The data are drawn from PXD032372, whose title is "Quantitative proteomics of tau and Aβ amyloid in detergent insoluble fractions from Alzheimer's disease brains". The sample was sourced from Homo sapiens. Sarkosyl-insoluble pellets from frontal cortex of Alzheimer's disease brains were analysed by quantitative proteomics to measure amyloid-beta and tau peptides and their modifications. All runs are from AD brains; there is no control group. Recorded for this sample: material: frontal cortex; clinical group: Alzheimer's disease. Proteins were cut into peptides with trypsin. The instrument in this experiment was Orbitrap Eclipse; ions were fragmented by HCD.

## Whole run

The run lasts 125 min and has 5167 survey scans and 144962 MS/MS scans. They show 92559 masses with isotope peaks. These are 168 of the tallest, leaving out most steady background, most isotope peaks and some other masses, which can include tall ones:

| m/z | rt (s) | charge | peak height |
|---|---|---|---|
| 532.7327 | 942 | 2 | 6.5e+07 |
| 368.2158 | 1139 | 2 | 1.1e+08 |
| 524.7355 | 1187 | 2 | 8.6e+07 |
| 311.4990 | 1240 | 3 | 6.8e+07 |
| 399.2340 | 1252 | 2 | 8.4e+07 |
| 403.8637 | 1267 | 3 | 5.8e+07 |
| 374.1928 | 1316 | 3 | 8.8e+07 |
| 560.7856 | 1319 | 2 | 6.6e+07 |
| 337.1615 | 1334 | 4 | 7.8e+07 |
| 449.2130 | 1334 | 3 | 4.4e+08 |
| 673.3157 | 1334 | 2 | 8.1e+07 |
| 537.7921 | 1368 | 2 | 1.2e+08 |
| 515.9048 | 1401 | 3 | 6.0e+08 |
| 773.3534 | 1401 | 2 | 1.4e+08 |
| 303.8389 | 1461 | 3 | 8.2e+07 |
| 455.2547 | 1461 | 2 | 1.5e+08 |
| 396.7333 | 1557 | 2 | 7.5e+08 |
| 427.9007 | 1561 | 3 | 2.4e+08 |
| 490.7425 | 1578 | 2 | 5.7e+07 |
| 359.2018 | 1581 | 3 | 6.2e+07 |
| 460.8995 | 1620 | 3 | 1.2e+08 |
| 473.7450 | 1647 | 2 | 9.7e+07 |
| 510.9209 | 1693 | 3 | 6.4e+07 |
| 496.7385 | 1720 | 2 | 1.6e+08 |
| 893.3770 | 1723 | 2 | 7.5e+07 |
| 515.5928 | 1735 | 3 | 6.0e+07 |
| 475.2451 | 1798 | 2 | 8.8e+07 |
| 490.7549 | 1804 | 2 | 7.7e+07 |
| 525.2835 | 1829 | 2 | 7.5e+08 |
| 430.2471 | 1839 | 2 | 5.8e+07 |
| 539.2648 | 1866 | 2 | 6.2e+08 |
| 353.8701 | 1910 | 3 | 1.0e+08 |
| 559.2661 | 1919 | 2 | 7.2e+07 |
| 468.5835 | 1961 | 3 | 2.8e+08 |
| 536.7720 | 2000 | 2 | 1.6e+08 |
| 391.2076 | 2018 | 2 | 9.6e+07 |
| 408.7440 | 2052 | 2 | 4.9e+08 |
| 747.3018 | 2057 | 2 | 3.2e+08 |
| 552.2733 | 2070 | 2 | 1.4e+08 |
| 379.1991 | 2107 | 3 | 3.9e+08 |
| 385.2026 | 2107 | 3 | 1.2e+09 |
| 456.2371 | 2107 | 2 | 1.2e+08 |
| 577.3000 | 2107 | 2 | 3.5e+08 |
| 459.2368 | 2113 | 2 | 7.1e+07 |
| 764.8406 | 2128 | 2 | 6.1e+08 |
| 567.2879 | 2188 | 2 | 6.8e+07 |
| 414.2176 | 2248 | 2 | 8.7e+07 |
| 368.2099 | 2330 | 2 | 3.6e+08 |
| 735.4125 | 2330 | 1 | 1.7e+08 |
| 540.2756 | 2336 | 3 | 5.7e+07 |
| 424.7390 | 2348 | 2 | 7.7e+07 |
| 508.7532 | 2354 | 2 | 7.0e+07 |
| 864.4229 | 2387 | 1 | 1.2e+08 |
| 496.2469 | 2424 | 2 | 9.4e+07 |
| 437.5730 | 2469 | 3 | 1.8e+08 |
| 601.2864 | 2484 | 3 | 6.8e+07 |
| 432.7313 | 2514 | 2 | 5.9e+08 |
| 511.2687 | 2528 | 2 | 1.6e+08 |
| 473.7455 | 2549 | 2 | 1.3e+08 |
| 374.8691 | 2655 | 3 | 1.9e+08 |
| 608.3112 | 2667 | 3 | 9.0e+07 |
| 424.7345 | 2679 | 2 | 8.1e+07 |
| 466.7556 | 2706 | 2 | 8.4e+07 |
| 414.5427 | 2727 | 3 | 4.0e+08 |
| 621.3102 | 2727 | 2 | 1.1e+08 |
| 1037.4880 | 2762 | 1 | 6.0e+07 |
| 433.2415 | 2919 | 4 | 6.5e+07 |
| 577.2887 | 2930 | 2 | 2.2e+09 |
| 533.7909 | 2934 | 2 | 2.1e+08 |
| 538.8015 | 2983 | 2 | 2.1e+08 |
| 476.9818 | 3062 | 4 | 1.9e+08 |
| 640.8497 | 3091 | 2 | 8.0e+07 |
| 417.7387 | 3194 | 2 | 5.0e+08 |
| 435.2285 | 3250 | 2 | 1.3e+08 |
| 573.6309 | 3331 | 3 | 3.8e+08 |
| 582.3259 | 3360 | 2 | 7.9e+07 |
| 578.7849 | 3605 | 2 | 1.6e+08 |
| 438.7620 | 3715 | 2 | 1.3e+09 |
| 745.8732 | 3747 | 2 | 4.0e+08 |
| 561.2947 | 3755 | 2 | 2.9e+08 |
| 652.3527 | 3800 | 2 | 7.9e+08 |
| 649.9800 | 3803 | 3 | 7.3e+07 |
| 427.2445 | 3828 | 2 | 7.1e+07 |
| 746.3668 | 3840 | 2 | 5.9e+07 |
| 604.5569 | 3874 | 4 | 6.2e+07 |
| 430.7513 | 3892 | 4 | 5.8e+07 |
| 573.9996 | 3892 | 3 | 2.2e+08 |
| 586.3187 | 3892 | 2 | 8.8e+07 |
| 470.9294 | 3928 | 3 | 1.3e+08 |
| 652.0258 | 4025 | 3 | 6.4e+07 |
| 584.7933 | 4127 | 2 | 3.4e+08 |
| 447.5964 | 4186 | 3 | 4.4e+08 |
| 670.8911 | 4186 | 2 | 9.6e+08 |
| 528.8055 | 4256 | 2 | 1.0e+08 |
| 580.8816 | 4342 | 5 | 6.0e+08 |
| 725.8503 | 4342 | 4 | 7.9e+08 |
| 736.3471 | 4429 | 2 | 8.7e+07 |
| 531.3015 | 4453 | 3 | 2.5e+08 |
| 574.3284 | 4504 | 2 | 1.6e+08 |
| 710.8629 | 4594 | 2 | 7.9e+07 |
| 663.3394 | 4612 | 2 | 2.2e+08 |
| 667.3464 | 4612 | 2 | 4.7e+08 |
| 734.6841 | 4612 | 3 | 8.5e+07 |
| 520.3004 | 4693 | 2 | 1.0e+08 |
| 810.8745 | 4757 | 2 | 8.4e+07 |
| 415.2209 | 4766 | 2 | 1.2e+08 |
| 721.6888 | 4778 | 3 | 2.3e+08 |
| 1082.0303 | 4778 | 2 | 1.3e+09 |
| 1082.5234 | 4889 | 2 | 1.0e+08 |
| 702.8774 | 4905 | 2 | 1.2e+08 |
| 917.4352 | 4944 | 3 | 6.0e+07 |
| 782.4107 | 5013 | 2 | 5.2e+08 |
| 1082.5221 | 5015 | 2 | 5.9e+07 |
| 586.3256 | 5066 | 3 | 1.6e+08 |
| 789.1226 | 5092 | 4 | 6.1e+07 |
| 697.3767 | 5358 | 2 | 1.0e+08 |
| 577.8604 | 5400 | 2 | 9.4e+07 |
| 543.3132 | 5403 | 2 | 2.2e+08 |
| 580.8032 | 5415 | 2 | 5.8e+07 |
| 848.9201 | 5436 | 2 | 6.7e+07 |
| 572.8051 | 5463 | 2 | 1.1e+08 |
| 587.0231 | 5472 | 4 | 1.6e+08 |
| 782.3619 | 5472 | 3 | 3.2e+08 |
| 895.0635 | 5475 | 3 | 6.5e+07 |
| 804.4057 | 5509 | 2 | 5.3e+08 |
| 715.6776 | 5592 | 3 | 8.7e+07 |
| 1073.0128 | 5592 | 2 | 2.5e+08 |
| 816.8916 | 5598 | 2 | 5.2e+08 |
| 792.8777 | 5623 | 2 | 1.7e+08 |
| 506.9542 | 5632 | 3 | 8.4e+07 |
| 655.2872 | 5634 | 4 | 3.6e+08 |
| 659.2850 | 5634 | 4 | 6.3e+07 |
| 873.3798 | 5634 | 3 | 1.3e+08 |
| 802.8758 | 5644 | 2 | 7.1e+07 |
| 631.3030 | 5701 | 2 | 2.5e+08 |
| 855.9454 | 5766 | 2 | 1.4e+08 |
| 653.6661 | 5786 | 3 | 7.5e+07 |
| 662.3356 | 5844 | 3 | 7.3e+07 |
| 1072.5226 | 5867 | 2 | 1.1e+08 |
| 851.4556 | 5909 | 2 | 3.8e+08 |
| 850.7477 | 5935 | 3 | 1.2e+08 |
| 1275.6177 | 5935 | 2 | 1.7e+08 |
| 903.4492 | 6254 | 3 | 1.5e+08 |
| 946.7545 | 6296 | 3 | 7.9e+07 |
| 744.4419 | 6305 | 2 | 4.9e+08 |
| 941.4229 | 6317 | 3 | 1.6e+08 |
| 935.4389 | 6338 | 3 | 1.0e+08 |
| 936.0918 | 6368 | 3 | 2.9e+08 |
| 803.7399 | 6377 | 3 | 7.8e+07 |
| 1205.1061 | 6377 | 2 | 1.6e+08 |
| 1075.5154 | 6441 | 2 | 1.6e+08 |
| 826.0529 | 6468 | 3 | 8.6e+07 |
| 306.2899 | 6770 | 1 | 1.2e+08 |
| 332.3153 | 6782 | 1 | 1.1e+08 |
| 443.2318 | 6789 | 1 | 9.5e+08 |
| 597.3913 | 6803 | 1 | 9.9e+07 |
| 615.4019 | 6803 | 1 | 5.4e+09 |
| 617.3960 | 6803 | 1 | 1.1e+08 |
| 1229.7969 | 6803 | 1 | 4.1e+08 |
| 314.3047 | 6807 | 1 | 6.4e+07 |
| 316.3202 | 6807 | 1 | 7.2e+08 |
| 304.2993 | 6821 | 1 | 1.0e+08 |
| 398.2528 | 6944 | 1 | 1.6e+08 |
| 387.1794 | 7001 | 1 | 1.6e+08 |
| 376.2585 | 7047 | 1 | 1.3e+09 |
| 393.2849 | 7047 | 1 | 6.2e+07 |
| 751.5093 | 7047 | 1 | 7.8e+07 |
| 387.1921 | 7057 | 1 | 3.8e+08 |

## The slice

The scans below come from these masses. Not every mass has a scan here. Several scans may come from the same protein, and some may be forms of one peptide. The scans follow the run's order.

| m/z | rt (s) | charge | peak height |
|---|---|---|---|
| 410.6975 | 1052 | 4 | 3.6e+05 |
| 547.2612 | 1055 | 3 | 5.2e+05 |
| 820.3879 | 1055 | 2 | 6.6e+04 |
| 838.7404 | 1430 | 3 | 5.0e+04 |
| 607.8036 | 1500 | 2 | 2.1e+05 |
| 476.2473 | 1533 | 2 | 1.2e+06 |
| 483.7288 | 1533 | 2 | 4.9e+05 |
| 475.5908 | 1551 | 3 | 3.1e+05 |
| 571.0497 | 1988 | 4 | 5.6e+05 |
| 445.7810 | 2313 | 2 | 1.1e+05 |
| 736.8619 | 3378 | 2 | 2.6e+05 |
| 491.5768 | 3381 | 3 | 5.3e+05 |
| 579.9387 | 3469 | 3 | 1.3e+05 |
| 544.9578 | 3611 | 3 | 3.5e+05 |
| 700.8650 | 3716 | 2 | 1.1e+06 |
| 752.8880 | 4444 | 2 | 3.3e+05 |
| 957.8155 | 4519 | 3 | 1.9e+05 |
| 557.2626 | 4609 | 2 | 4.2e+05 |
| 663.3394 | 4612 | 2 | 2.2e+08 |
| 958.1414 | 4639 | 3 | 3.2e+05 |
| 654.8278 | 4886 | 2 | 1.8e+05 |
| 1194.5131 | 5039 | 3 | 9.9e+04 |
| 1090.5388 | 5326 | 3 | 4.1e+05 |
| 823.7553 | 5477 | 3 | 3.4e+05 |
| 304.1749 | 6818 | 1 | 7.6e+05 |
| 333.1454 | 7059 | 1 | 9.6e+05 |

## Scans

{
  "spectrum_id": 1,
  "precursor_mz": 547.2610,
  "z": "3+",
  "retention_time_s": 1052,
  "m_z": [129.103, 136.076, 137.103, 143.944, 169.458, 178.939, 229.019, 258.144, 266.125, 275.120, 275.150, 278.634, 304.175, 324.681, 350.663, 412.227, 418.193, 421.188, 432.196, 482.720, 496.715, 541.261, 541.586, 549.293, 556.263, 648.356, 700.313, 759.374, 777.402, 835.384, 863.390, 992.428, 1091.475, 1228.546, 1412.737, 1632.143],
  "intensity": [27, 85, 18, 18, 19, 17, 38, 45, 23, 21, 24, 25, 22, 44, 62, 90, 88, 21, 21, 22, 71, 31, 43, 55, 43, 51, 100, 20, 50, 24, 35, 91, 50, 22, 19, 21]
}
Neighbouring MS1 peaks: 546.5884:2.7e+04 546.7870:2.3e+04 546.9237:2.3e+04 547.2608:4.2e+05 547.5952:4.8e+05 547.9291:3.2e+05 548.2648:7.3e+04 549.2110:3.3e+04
Peaks accounted for: 412.227 y3 +HQK | 549.293 y4 +H | 275.150 y4²⁺ | 648.356 y5 +V | 324.681 y5²⁺ | 777.402 y6 +E | 304.175 b2 +FR | 556.263 b4 +HD | 278.634 b4²⁺ | 700.313 b6 +SG | 350.663 b6²⁺ | 863.390 b7 +Y | 432.196 b7²⁺ | 992.428 b8 +E | 496.715 b8²⁺ | 1091.475 b9 +V | 1228.546 b10 +H | 129.103 y1-H2O | 258.144 y2-NH3 | 835.384 a7 | 541.261 p-H2O³⁺ | 541.586 p-NH3³⁺ | 266.125 HQ internal | 136.076 Imm-Y
Likeliest peptide: FRHDSGYEVHHQK
ID confidence: 99%
Other possibilities: nothing close

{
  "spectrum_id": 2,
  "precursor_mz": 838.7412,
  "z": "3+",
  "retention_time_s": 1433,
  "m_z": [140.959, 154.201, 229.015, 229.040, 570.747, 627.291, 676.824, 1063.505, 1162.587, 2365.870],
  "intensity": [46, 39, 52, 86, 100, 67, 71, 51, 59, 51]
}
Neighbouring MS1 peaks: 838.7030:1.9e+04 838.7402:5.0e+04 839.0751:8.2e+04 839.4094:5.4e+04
Peaks accounted for: 1063.505 y10 | 1162.587 y11 +V | 570.747 b10²⁺ | 627.291 b11²⁺ +I | 676.824 b12²⁺ +V
Likeliest peptide: TKDEHAQSNEIVVNDSGSDNVKK
ID confidence: 60%
Other possibilities: nothing close

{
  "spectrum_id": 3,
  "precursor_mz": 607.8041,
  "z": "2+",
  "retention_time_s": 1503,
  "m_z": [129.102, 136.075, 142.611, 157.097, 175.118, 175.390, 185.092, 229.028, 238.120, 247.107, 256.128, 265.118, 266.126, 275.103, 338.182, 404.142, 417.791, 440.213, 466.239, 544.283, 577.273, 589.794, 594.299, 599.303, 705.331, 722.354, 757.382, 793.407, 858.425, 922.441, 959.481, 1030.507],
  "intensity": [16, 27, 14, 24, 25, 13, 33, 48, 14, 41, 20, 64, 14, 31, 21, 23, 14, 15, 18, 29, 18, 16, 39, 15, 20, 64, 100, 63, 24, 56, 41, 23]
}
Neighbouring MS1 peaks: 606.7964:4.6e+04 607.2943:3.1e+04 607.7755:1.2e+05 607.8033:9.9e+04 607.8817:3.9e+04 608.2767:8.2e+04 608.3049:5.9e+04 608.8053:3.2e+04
Peaks accounted for: 175.118 y1 +R | 757.382 y7 | 858.425 y8 +T | 959.481 y9 +T | 1030.507 y10 +A | 185.092 b2 +SP | 256.128 b3 +A | 238.120 b3-H2O | 440.213 b5-H2O | 157.097 a2
Likeliest peptide: SPATTPDTTPAR
ID confidence: 90%
Other possibilities: nothing close

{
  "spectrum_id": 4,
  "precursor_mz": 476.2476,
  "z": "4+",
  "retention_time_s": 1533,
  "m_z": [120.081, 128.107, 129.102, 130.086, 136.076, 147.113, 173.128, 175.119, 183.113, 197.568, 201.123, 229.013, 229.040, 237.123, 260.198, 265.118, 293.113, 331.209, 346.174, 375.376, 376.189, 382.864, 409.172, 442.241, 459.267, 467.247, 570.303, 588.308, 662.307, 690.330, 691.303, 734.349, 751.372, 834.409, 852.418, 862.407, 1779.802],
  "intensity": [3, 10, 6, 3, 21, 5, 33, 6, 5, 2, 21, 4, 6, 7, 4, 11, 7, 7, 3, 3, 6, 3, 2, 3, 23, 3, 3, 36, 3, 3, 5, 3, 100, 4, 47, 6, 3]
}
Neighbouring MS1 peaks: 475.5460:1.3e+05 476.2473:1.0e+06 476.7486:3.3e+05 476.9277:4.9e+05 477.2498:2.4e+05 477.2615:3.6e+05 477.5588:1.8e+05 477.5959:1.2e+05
Peaks accounted for: none
Likeliest peptide: not identified

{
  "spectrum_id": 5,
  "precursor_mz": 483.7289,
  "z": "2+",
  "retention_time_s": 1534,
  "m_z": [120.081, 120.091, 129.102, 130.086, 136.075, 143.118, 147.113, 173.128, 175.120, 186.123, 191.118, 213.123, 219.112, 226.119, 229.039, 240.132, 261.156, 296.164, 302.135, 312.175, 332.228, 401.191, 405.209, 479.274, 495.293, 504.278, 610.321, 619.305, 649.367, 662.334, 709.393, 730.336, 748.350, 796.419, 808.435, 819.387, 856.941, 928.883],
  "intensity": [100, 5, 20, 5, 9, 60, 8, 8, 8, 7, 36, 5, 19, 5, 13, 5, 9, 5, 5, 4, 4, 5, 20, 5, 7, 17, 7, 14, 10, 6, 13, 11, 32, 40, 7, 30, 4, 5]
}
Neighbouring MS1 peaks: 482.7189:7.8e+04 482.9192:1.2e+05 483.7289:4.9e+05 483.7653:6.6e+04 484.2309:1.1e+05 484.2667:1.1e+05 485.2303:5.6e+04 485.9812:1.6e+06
Peaks accounted for: 147.113 y1 +K | 261.156 y2 +N | 405.209 y4 +GS | 504.278 y5 +V | 619.305 y6 +D | 748.350 y7 +E | 819.387 y8 +A | 219.112 b2 +FA | 129.102 y1-H2O | 130.086 y1-NH3 | 730.336 y7-H2O | 401.191 y8-H2O²⁺ | 191.118 a2 | 120.081 Imm-F
Likeliest peptide: FAEDVGSNK
ID confidence: 99%
Other possibilities: nothing close

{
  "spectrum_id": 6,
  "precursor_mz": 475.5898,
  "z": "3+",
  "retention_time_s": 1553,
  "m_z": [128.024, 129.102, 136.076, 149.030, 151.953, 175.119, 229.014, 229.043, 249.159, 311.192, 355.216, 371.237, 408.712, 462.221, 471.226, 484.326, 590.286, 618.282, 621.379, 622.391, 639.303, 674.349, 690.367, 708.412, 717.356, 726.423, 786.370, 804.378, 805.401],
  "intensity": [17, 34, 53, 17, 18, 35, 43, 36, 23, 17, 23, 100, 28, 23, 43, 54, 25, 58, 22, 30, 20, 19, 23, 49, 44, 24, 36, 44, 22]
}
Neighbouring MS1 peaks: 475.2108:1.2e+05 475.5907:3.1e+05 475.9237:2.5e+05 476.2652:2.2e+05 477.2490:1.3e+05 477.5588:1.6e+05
Peaks accounted for: 175.119 y1 +R | 371.237 y3 +PV | 484.326 y4 +I | 621.379 y5 +H | 311.192 y5²⁺ | 708.412 y6 +S | 618.282 b6 | 717.356 b7 +V | 804.378 b8 +S | 471.226 b9²⁺ +H | 786.370 b8-H2O | 462.221 b9-H2O²⁺ | 590.286 a6
Likeliest peptide: RSESSAVSHIPVR
ID confidence: 99%
Other possibilities: nothing close

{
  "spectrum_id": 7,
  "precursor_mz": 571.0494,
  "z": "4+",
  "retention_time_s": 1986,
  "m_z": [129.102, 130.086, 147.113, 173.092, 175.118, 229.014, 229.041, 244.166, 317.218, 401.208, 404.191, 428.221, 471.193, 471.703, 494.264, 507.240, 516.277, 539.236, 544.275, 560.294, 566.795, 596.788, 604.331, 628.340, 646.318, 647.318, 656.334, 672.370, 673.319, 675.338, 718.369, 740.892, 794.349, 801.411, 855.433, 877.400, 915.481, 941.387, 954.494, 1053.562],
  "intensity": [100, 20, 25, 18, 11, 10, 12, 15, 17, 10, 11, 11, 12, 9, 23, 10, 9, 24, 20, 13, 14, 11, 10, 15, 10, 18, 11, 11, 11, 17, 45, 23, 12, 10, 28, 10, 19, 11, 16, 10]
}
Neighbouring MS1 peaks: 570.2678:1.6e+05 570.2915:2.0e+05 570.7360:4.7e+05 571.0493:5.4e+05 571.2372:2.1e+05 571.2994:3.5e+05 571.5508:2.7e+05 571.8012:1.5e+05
Peaks accounted for: 147.113 y1 +K | 317.218 y3 +GI | 604.331 y6 +ATD | 718.369 y7 +N | 855.433 y8 +H | 428.221 y8²⁺ | 954.494 y9 +V | 1053.562 y10 +V | 628.340 y12²⁺ +TT | 740.892 y14²⁺ +PQ | 494.264 y14³⁺ | 544.275 b6 | 672.370 b7 +K | 801.411 b8 +E | 401.208 b8²⁺ | 129.102 y1-H2O | 130.086 y1-NH3 | 516.277 a6 | 566.795 p-NH3⁴⁺ | 173.092 AT internal
Likeliest peptide: KSDGGVKEPQTTVVHNATDGIK
ID confidence: 99%
Other possibilities: nothing close

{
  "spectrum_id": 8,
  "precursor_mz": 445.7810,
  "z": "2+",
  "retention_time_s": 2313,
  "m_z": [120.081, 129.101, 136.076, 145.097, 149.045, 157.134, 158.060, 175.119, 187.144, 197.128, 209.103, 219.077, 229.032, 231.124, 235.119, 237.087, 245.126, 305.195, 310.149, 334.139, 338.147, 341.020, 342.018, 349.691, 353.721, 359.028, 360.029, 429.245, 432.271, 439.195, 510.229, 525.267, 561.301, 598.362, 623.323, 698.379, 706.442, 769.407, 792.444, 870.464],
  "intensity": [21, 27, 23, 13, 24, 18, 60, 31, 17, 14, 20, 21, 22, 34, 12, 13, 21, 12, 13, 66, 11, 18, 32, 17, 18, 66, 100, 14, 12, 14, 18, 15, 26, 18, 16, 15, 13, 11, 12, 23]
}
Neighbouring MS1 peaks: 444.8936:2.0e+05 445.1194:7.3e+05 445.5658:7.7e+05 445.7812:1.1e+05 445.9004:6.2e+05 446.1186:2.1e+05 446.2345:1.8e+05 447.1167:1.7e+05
Peaks accounted for: none
Likeliest peptide: not identified

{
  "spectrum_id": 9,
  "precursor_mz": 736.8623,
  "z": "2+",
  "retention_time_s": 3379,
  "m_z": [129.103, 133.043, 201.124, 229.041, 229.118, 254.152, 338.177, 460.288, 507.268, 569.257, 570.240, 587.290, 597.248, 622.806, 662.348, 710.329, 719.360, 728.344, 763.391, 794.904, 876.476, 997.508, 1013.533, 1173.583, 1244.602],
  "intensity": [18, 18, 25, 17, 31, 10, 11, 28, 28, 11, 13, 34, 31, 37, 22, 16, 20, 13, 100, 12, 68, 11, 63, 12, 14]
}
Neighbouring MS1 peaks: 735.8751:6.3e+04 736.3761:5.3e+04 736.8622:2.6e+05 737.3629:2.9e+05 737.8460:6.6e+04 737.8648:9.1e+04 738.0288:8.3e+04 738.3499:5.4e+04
Peaks accounted for: 460.288 y4 | 662.348 y6 +SD | 763.391 y7 +T | 876.476 y8 +I | 1013.533 y9 +H | 507.268 y9²⁺ | 1173.583 y10 +C(+57.02) | 587.290 y10²⁺ | 1244.602 y11 +A | 622.806 y11²⁺ | 229.118 b2 +DL | 597.248 b5 +AC(+57.02)H | 710.329 b6 +I | 201.124 a2 | 728.344 p-NH3²⁺ | 133.043 Imm-C(cam)
Likeliest peptide: DLAC(+57.02)HITSDLATR
ID confidence: 99%
Other possibilities: nothing close

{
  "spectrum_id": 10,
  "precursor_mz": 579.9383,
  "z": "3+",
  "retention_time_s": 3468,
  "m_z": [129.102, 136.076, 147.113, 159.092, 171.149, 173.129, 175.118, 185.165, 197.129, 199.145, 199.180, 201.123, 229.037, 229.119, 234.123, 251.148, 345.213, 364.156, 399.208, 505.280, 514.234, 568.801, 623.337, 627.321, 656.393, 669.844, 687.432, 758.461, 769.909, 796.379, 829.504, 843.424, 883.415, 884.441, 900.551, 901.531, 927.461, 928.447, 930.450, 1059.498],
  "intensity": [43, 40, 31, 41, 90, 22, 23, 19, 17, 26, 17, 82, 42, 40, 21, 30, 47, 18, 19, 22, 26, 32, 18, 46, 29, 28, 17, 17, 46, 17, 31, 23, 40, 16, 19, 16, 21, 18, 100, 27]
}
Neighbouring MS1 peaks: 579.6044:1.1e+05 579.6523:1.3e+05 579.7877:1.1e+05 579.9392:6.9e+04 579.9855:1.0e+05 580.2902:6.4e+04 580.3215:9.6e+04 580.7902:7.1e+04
Peaks accounted for: none
Likeliest peptide: unknown

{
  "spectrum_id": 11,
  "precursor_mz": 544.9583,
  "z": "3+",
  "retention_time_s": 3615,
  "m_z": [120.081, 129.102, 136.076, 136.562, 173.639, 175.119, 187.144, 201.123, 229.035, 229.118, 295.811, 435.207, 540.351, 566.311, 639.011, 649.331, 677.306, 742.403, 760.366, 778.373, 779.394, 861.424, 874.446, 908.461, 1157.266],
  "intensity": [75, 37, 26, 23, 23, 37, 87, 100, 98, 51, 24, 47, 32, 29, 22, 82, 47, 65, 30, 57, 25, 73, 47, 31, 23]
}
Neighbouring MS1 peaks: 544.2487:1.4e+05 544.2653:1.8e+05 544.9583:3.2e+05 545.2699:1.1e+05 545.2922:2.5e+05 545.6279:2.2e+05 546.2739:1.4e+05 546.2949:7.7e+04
Peaks accounted for: 435.207 y4 | 649.331 y6 +TI | 778.373 y7 +E | 540.351 b5 | 742.403 b7 +SD | 129.102 y1-H2O | 201.123 y2-NH3 | 760.366 y7-H2O | 874.446 y8-NH3 | 120.081 b2-H2O²⁺ | 229.118 DL internal
Likeliest peptide: KQALVSDLETIC(+57.02)GAK
ID confidence: 90%
Other possibilities: nothing close

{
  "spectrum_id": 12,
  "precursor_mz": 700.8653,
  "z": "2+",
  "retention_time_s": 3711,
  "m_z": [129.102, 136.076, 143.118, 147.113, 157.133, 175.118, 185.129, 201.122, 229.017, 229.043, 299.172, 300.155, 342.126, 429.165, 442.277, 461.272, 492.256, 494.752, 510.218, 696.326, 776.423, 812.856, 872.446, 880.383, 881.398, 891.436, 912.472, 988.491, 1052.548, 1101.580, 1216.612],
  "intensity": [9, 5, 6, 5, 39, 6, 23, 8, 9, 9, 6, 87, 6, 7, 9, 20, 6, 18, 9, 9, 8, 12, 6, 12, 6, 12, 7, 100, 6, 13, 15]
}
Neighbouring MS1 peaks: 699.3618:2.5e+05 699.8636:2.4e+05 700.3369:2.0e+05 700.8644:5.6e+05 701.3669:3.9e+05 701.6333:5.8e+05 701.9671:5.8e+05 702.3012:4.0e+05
Peaks accounted for: 147.113 y1 +K | 461.272 y4 +SVQ | 776.423 y7 +ESV | 891.436 y8 +D | 988.491 y9 +P | 494.752 y9²⁺ | 1101.580 y10 +L | 1216.612 y11 +D | 185.129 b2 +AI | 300.155 b3 +D | 129.102 y1-H2O | 157.133 a2 | 429.165 PDES internal
Likeliest peptide: AIDLPDESVSVQK
ID confidence: 99%
Other possibilities: nothing close

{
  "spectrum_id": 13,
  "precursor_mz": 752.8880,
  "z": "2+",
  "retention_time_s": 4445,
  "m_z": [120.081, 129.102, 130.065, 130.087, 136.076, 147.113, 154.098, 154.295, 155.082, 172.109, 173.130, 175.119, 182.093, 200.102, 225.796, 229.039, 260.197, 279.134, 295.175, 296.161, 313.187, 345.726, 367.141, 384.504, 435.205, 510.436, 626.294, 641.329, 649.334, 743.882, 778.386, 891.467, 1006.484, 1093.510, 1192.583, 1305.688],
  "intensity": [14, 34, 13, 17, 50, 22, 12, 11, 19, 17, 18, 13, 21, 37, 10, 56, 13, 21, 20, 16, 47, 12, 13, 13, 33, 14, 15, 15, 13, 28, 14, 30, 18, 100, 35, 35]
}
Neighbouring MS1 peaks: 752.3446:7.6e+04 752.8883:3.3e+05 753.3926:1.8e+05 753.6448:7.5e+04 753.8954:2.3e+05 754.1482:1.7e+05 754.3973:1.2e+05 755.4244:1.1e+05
Against scan 11, this peptide measures about 128.09 Da lighter. Recurring here: scan 11's y4, y6 and y7.
Peaks accounted for: 147.113 y1 +K | 435.205 y4 +C(+57.02)GA | 649.334 y6 +TI | 778.386 y7 +E | 891.467 y8 +L | 1006.484 y9 +D | 1093.510 y10 +S | 1192.583 y11 +V | 1305.688 y12 +L | 200.102 b2 +QA | 313.187 b3 +L | 129.102 y1-H2O | 130.087 y1-NH3 | 182.093 b2-H2O | 295.175 b3-H2O | 296.161 b3-NH3 | 172.109 a2 | 743.882 p-H2O²⁺
Likeliest peptide: QALVSDLETIC(+57.02)GAK
ID confidence: 99%
Other possibilities: nothing close

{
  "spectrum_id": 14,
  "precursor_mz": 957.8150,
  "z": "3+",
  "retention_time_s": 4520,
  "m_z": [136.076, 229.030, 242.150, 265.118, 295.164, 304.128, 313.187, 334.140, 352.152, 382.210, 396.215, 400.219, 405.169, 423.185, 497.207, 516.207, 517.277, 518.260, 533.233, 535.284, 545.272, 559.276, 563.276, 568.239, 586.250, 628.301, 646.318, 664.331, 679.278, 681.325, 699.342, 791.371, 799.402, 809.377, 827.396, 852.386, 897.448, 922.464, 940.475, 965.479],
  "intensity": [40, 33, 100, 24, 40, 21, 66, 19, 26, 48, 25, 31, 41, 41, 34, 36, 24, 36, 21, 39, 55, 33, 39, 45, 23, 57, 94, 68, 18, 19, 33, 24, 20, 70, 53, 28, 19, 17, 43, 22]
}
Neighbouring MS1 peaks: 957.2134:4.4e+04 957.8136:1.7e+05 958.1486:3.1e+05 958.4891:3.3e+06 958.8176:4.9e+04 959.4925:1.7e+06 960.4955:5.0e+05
Peaks accounted for: 852.386 y7 | 965.479 y8 +I | 897.448 b18²⁺ | 136.076 Imm-Y
Likeliest peptide: SPGQLQRPTGVAVDTNGDIIVADYDNR
ID confidence: 60%
Other possibilities: nothing close

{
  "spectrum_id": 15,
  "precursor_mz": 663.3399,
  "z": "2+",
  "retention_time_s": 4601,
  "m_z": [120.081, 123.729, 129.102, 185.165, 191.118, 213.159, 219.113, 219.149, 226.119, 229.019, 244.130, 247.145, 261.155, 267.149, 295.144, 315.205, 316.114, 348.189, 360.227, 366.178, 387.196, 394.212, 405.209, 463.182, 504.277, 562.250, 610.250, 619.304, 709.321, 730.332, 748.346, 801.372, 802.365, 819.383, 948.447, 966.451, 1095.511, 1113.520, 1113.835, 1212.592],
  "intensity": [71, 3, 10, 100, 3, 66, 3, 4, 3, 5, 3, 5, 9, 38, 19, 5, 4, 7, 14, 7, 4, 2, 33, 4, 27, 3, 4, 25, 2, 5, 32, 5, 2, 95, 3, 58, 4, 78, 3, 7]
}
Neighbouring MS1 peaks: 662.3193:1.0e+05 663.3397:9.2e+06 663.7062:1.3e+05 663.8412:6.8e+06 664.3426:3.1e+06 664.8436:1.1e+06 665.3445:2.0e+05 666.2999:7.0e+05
Against scan 5, the neutral mass is about 359.22 Da heavier. Recurring here: scan 5's y2, y4, y5, y6, y7 and y8.
Peaks accounted for: 261.155 y2 +NK | 348.189 y3 +S | 405.209 y4 +G | 504.277 y5 +V | 619.304 y6 +D | 748.346 y7 +E | 819.383 y8 +A | 966.451 y9 +F | 1113.520 y10 +F | 1212.592 y11 +V | 213.159 b2 +LV | 360.227 b3 +F | 129.102 y1-H2O | 244.130 y2-NH3 | 387.196 y4-H2O | 730.332 y7-H2O | 801.372 y8-H2O | 948.447 y9-H2O | 1095.511 y10-H2O | 185.165 a2 | 191.118 FA-CO internal | 219.113 FA internal | 219.149 VF-CO internal | 247.145 VF internal | 267.149 FF-CO internal | 295.144 FF internal | 316.114 AED internal | 366.178 FFA internal | 394.212 VFF internal | 463.182 FAED internal | 120.081 Imm-F
Likeliest peptide: LVFFAEDVGSNK
ID confidence: 99%
Other possibilities: nothing close

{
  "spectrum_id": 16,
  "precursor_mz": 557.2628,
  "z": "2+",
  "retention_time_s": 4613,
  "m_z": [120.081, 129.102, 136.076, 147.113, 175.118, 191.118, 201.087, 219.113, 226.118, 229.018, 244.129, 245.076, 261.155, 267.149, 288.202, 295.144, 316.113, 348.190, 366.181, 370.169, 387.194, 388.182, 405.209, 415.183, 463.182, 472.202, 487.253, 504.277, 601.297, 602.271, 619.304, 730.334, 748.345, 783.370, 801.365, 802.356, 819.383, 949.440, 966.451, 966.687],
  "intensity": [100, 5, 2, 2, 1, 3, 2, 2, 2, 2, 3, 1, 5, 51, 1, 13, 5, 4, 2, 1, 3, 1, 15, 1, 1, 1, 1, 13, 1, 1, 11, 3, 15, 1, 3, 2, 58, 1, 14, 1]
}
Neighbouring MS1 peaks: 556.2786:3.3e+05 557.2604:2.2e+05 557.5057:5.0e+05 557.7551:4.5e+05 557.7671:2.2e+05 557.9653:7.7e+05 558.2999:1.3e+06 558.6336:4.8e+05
Relative to scan 5, this peptide measures about 147.07 Da heavier. Shared peaks include scan 5's y1, y2, y4, y5, y6, y7 and y8. Moved by the same mass: scan 5's b2 to 366.181 (b3 here).
Peaks accounted for: 147.113 y1 +K | 261.155 y2 +N | 348.190 y3 +S | 405.209 y4 +G | 504.277 y5 +V | 619.304 y6 +D | 748.345 y7 +E | 819.383 y8 +A | 966.451 y9 +F | 295.144 b2 +FF | 366.181 b3 +A | 129.102 y1-H2O | 244.129 y2-NH3 | 387.194 y4-H2O | 388.182 y4-NH3 | 487.253 y5-NH3 | 601.297 y6-H2O | 602.271 y6-NH3 | 730.334 y7-H2O | 801.365 y8-H2O | 802.356 y8-NH3 | 267.149 a2 | 191.118 FA-CO internal | 201.087 AE internal | 219.113 FA internal | 245.076 ED internal | 316.113 AED internal | 415.183 AEDV internal | 463.182 FAED internal | 120.081 Imm-F
Likeliest peptide: FFAEDVGSNK
ID confidence: 99%
Other possibilities: nothing close

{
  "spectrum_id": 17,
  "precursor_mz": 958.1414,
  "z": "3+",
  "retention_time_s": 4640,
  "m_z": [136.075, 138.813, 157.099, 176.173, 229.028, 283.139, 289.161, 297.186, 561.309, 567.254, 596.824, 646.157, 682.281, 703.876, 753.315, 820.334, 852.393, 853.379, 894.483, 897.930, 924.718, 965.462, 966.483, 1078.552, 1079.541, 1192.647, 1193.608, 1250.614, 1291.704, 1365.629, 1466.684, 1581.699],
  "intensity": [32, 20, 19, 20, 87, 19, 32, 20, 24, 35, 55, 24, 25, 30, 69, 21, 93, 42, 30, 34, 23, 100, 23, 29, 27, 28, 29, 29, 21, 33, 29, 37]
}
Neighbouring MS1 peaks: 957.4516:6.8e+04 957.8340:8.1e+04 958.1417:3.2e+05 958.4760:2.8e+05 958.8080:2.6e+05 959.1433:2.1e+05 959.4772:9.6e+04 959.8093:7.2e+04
Peaks accounted for: 289.161 y2 +NR | 567.254 y4 +YD | 682.281 y5 +D | 753.315 y6 +A | 852.393 y7 +V | 965.462 y8 +I | 1078.552 y9 +I | 1250.614 y11 +GD | 1365.629 y12 +N(+0.98) | 1466.684 y13 +T | 1581.699 y14 +D | 561.309 b11²⁺ | 1192.647 b12 +A | 596.824 b12²⁺ | 1291.704 b13 +V | 703.876 b14²⁺ +D | 897.930 b18²⁺ | 157.099 a2 | 283.139 PGQ internal | 136.075 Imm-Y
Likeliest peptide: SPGQLQRPTGVAVDTN(+0.98)GDIIVADYDNR
ID confidence: 98%
Other possibilities: nothing close

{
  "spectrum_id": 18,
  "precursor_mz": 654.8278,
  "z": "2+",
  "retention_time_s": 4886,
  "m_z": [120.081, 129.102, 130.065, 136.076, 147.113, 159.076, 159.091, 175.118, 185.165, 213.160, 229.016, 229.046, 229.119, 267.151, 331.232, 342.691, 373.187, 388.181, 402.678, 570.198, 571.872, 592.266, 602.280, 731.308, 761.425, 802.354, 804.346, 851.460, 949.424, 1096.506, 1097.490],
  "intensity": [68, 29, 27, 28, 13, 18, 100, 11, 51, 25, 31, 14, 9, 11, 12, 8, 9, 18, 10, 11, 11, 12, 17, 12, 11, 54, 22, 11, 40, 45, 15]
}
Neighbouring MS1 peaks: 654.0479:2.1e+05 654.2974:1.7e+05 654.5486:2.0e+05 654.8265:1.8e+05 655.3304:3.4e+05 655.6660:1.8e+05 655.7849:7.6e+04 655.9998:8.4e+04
Compared with scan 15, this peptide measures about 17.02 Da lighter. Recurring here: scan 15's b2. Moved by the same mass: that scan's y4 to 388.181, y6 to 602.280, y7 to 731.308, y8 to 802.354, y9 to 949.424.
Peaks accounted for: 147.113 y1 +K | 388.181 y4 +GSN(-17.03) | 602.280 y6 +DV | 731.308 y7 +E | 802.354 y8 +A | 949.424 y9 +F | 1096.506 y10 +F | 213.160 b2 +LV | 129.102 y1-H2O | 185.165 a2 | 120.081 Imm-F
Likeliest peptide: LVFFAEDVGSN(-17.03)K
ID confidence: 70%
Other possibilities: nothing close

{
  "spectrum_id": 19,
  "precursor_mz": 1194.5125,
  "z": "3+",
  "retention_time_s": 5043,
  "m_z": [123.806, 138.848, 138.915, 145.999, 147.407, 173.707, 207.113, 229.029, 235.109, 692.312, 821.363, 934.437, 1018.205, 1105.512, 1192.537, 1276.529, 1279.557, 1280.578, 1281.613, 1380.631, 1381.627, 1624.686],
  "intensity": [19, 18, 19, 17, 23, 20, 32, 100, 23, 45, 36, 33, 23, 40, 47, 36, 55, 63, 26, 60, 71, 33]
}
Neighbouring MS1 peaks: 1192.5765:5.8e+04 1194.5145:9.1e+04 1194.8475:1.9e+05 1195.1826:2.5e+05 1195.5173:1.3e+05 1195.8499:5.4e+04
Peaks accounted for: 692.312 y6 | 821.363 y7 +E | 934.437 y8 +L | 1105.512 y10 +GN | 1192.537 y11 +S | 1279.557 y12 +S | 1380.631 y13 +T | 235.109 b2 +SF | 1276.529 b11 | 207.113 a2 | 1381.627 y13+i
Likeliest peptide: SFADENNVFHDPVDGWQNETSSGNLESC(+57.02)AQAR
ID confidence: 90%
Other possibilities: nothing close

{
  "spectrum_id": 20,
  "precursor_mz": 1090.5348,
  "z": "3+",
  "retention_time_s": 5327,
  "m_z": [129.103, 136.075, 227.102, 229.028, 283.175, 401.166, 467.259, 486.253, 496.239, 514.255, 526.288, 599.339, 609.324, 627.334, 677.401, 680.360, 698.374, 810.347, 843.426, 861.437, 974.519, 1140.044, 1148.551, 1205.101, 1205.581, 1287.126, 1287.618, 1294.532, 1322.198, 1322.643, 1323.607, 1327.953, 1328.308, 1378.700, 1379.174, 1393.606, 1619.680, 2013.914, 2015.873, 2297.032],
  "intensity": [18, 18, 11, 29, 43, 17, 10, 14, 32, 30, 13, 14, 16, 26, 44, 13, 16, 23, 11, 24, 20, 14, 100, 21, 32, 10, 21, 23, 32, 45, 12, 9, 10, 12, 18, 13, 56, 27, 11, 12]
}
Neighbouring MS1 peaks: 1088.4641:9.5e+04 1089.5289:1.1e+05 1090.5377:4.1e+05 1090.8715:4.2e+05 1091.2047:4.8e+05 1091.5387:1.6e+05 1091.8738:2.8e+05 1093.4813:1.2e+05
Peaks accounted for: 1294.532 y11 | 1393.606 y12 +V | 1619.680 y14 +PE | 810.347 y14²⁺ | 2013.914 y18 | 1148.551 y21²⁺ +PGK | 1205.101 y22²⁺ +I | 1378.700 y25²⁺ +IAY | 401.166 b4 | 514.255 b5 +L | 627.334 b6 +I | 698.374 b7 +A | 861.437 b8 +Y | 974.519 b9 +I | 129.103 y1-H2O | 1140.044 y21-NH3²⁺ | 496.239 b5-H2O | 609.324 b6-H2O | 680.360 b7-H2O | 843.426 b8-H2O | 486.253 a5 | 599.339 a6 | 227.102 PE internal | 283.175 PGK internal | 467.259 PGKPS internal | 526.288 PDSLI internal | 136.075 Imm-Y
Likeliest peptide: TPDSLIAYIPGKPSPIPEVSEESEEEEQAK
ID confidence: 90%
Other possibilities: nothing close

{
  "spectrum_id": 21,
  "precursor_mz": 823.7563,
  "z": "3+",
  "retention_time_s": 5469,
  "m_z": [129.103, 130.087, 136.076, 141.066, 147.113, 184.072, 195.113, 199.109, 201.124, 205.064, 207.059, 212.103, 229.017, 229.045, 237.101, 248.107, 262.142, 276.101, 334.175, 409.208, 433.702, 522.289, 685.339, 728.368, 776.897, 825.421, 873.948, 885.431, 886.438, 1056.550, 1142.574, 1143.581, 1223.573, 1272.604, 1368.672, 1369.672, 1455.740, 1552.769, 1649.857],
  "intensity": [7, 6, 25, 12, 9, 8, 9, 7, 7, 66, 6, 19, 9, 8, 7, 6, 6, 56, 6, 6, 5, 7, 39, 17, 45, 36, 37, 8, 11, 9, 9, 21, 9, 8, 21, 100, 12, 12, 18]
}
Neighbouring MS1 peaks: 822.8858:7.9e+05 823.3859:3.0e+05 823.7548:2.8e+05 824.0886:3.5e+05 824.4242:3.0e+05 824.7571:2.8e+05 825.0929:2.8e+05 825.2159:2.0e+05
Peaks accounted for: 147.113 y1 +K | 1455.740 y13 | 728.368 y13²⁺ | 1552.769 y14 +P | 776.897 y14²⁺ | 1649.857 y15 +P | 825.421 y15²⁺ | 873.948 y16²⁺ +P | 334.175 b3 +VAY | 129.103 y1-H2O | 130.087 y1-NH3 | 136.076 Imm-Y
Likeliest peptide: VAYIEFPPPPPLDADQIESDKK
ID confidence: 90%
Other possibilities: nothing close
Another precursor seems to contribute: M(+15.99)GAPESGLAEYLFDK [z=2] - 205.064 b2 | 276.101 b3 | 409.208 y3 | 522.289 y4 | 885.431 y7 | 1142.574 y10 | 1368.672 y12

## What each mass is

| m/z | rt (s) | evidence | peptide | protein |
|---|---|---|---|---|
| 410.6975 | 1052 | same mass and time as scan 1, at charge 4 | FRHDSGYEVHHQK | APP |
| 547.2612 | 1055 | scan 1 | FRHDSGYEVHHQK | APP |
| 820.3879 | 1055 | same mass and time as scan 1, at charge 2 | FRHDSGYEVHHQK | APP |
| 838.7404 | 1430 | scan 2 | TKDEHAQSNEIVVNDSGSDNVKK (uncertain) | ANK3, if the peptide is right |
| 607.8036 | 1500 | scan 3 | SPATTPDTTPAR | ANK3 |
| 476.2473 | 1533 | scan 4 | unknown | - |
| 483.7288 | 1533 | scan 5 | FAEDVGSNK | APP |
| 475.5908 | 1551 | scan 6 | RSESSAVSHIPVR | ANK3 |
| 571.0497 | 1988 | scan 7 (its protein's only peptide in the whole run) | KSDGGVKEPQTTVVHNATDGIK | CAMK2G (rests on one peptide) |
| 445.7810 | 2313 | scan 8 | unknown | - |
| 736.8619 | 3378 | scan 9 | DLAC(+57.02)HITSDLATR | ANK3 |
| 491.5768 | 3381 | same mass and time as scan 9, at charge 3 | DLAC(+57.02)HITSDLATR | ANK3 |
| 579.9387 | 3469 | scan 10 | unknown | - |
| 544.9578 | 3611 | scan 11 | KQALVSDLETIC(+57.02)GAK | TRIM3 |
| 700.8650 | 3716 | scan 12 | AIDLPDESVSVQK | ANK3 |
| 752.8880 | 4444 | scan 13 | QALVSDLETIC(+57.02)GAK | TRIM3 |
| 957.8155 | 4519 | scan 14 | SPGQLQRPTGVAVDTNGDIIVADYDNR (uncertain) | TRIM3, if the peptide is right |
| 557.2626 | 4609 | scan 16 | FFAEDVGSNK | APP |
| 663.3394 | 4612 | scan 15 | LVFFAEDVGSNK | APP |
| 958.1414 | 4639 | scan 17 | SPGQLQRPTGVAVDTN(+0.98)GDIIVADYDNR | TRIM3 |
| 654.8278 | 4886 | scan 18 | LVFFAEDVGSN(-17.03)K (uncertain) | APP, if the peptide is right |
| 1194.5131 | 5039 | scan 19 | SFADENNVFHDPVDGWQNETSSGNLESC(+57.02)AQAR | ANK3 |
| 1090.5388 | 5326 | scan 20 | TPDSLIAYIPGKPSPIPEVSEESEEEEQAK | ANK3 |
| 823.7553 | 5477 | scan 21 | VAYIEFPPPPPLDADQIESDKK | ANK3 |
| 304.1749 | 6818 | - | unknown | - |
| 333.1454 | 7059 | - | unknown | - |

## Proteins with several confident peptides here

- Scans 1, 5, 15 and 16: 4 peptides of Amyloid-beta precursor protein (APP, P05067). These scans cover residues 675-699 of its 770 residues. Scan 18 may belong here too.
- Scans 3, 6, 9, 12, 19, 20 and 21: 7 peptides of Ankyrin-3 (ANK3, Q12955). These scans cover residues 2770-2782, 2832-2844, 2951-2963, 3185-3214, 3249-3270, 3575-3586 and 4185-4216 of its 4377 residues. Scan 2 may belong here too.
- Scans 11, 13 and 17: 3 peptides of Tripartite motif-containing protein 3 (TRIM3, O75382). These scans cover residues 216-230 and 529-555 of its 744 residues. Scan 14 may belong here too.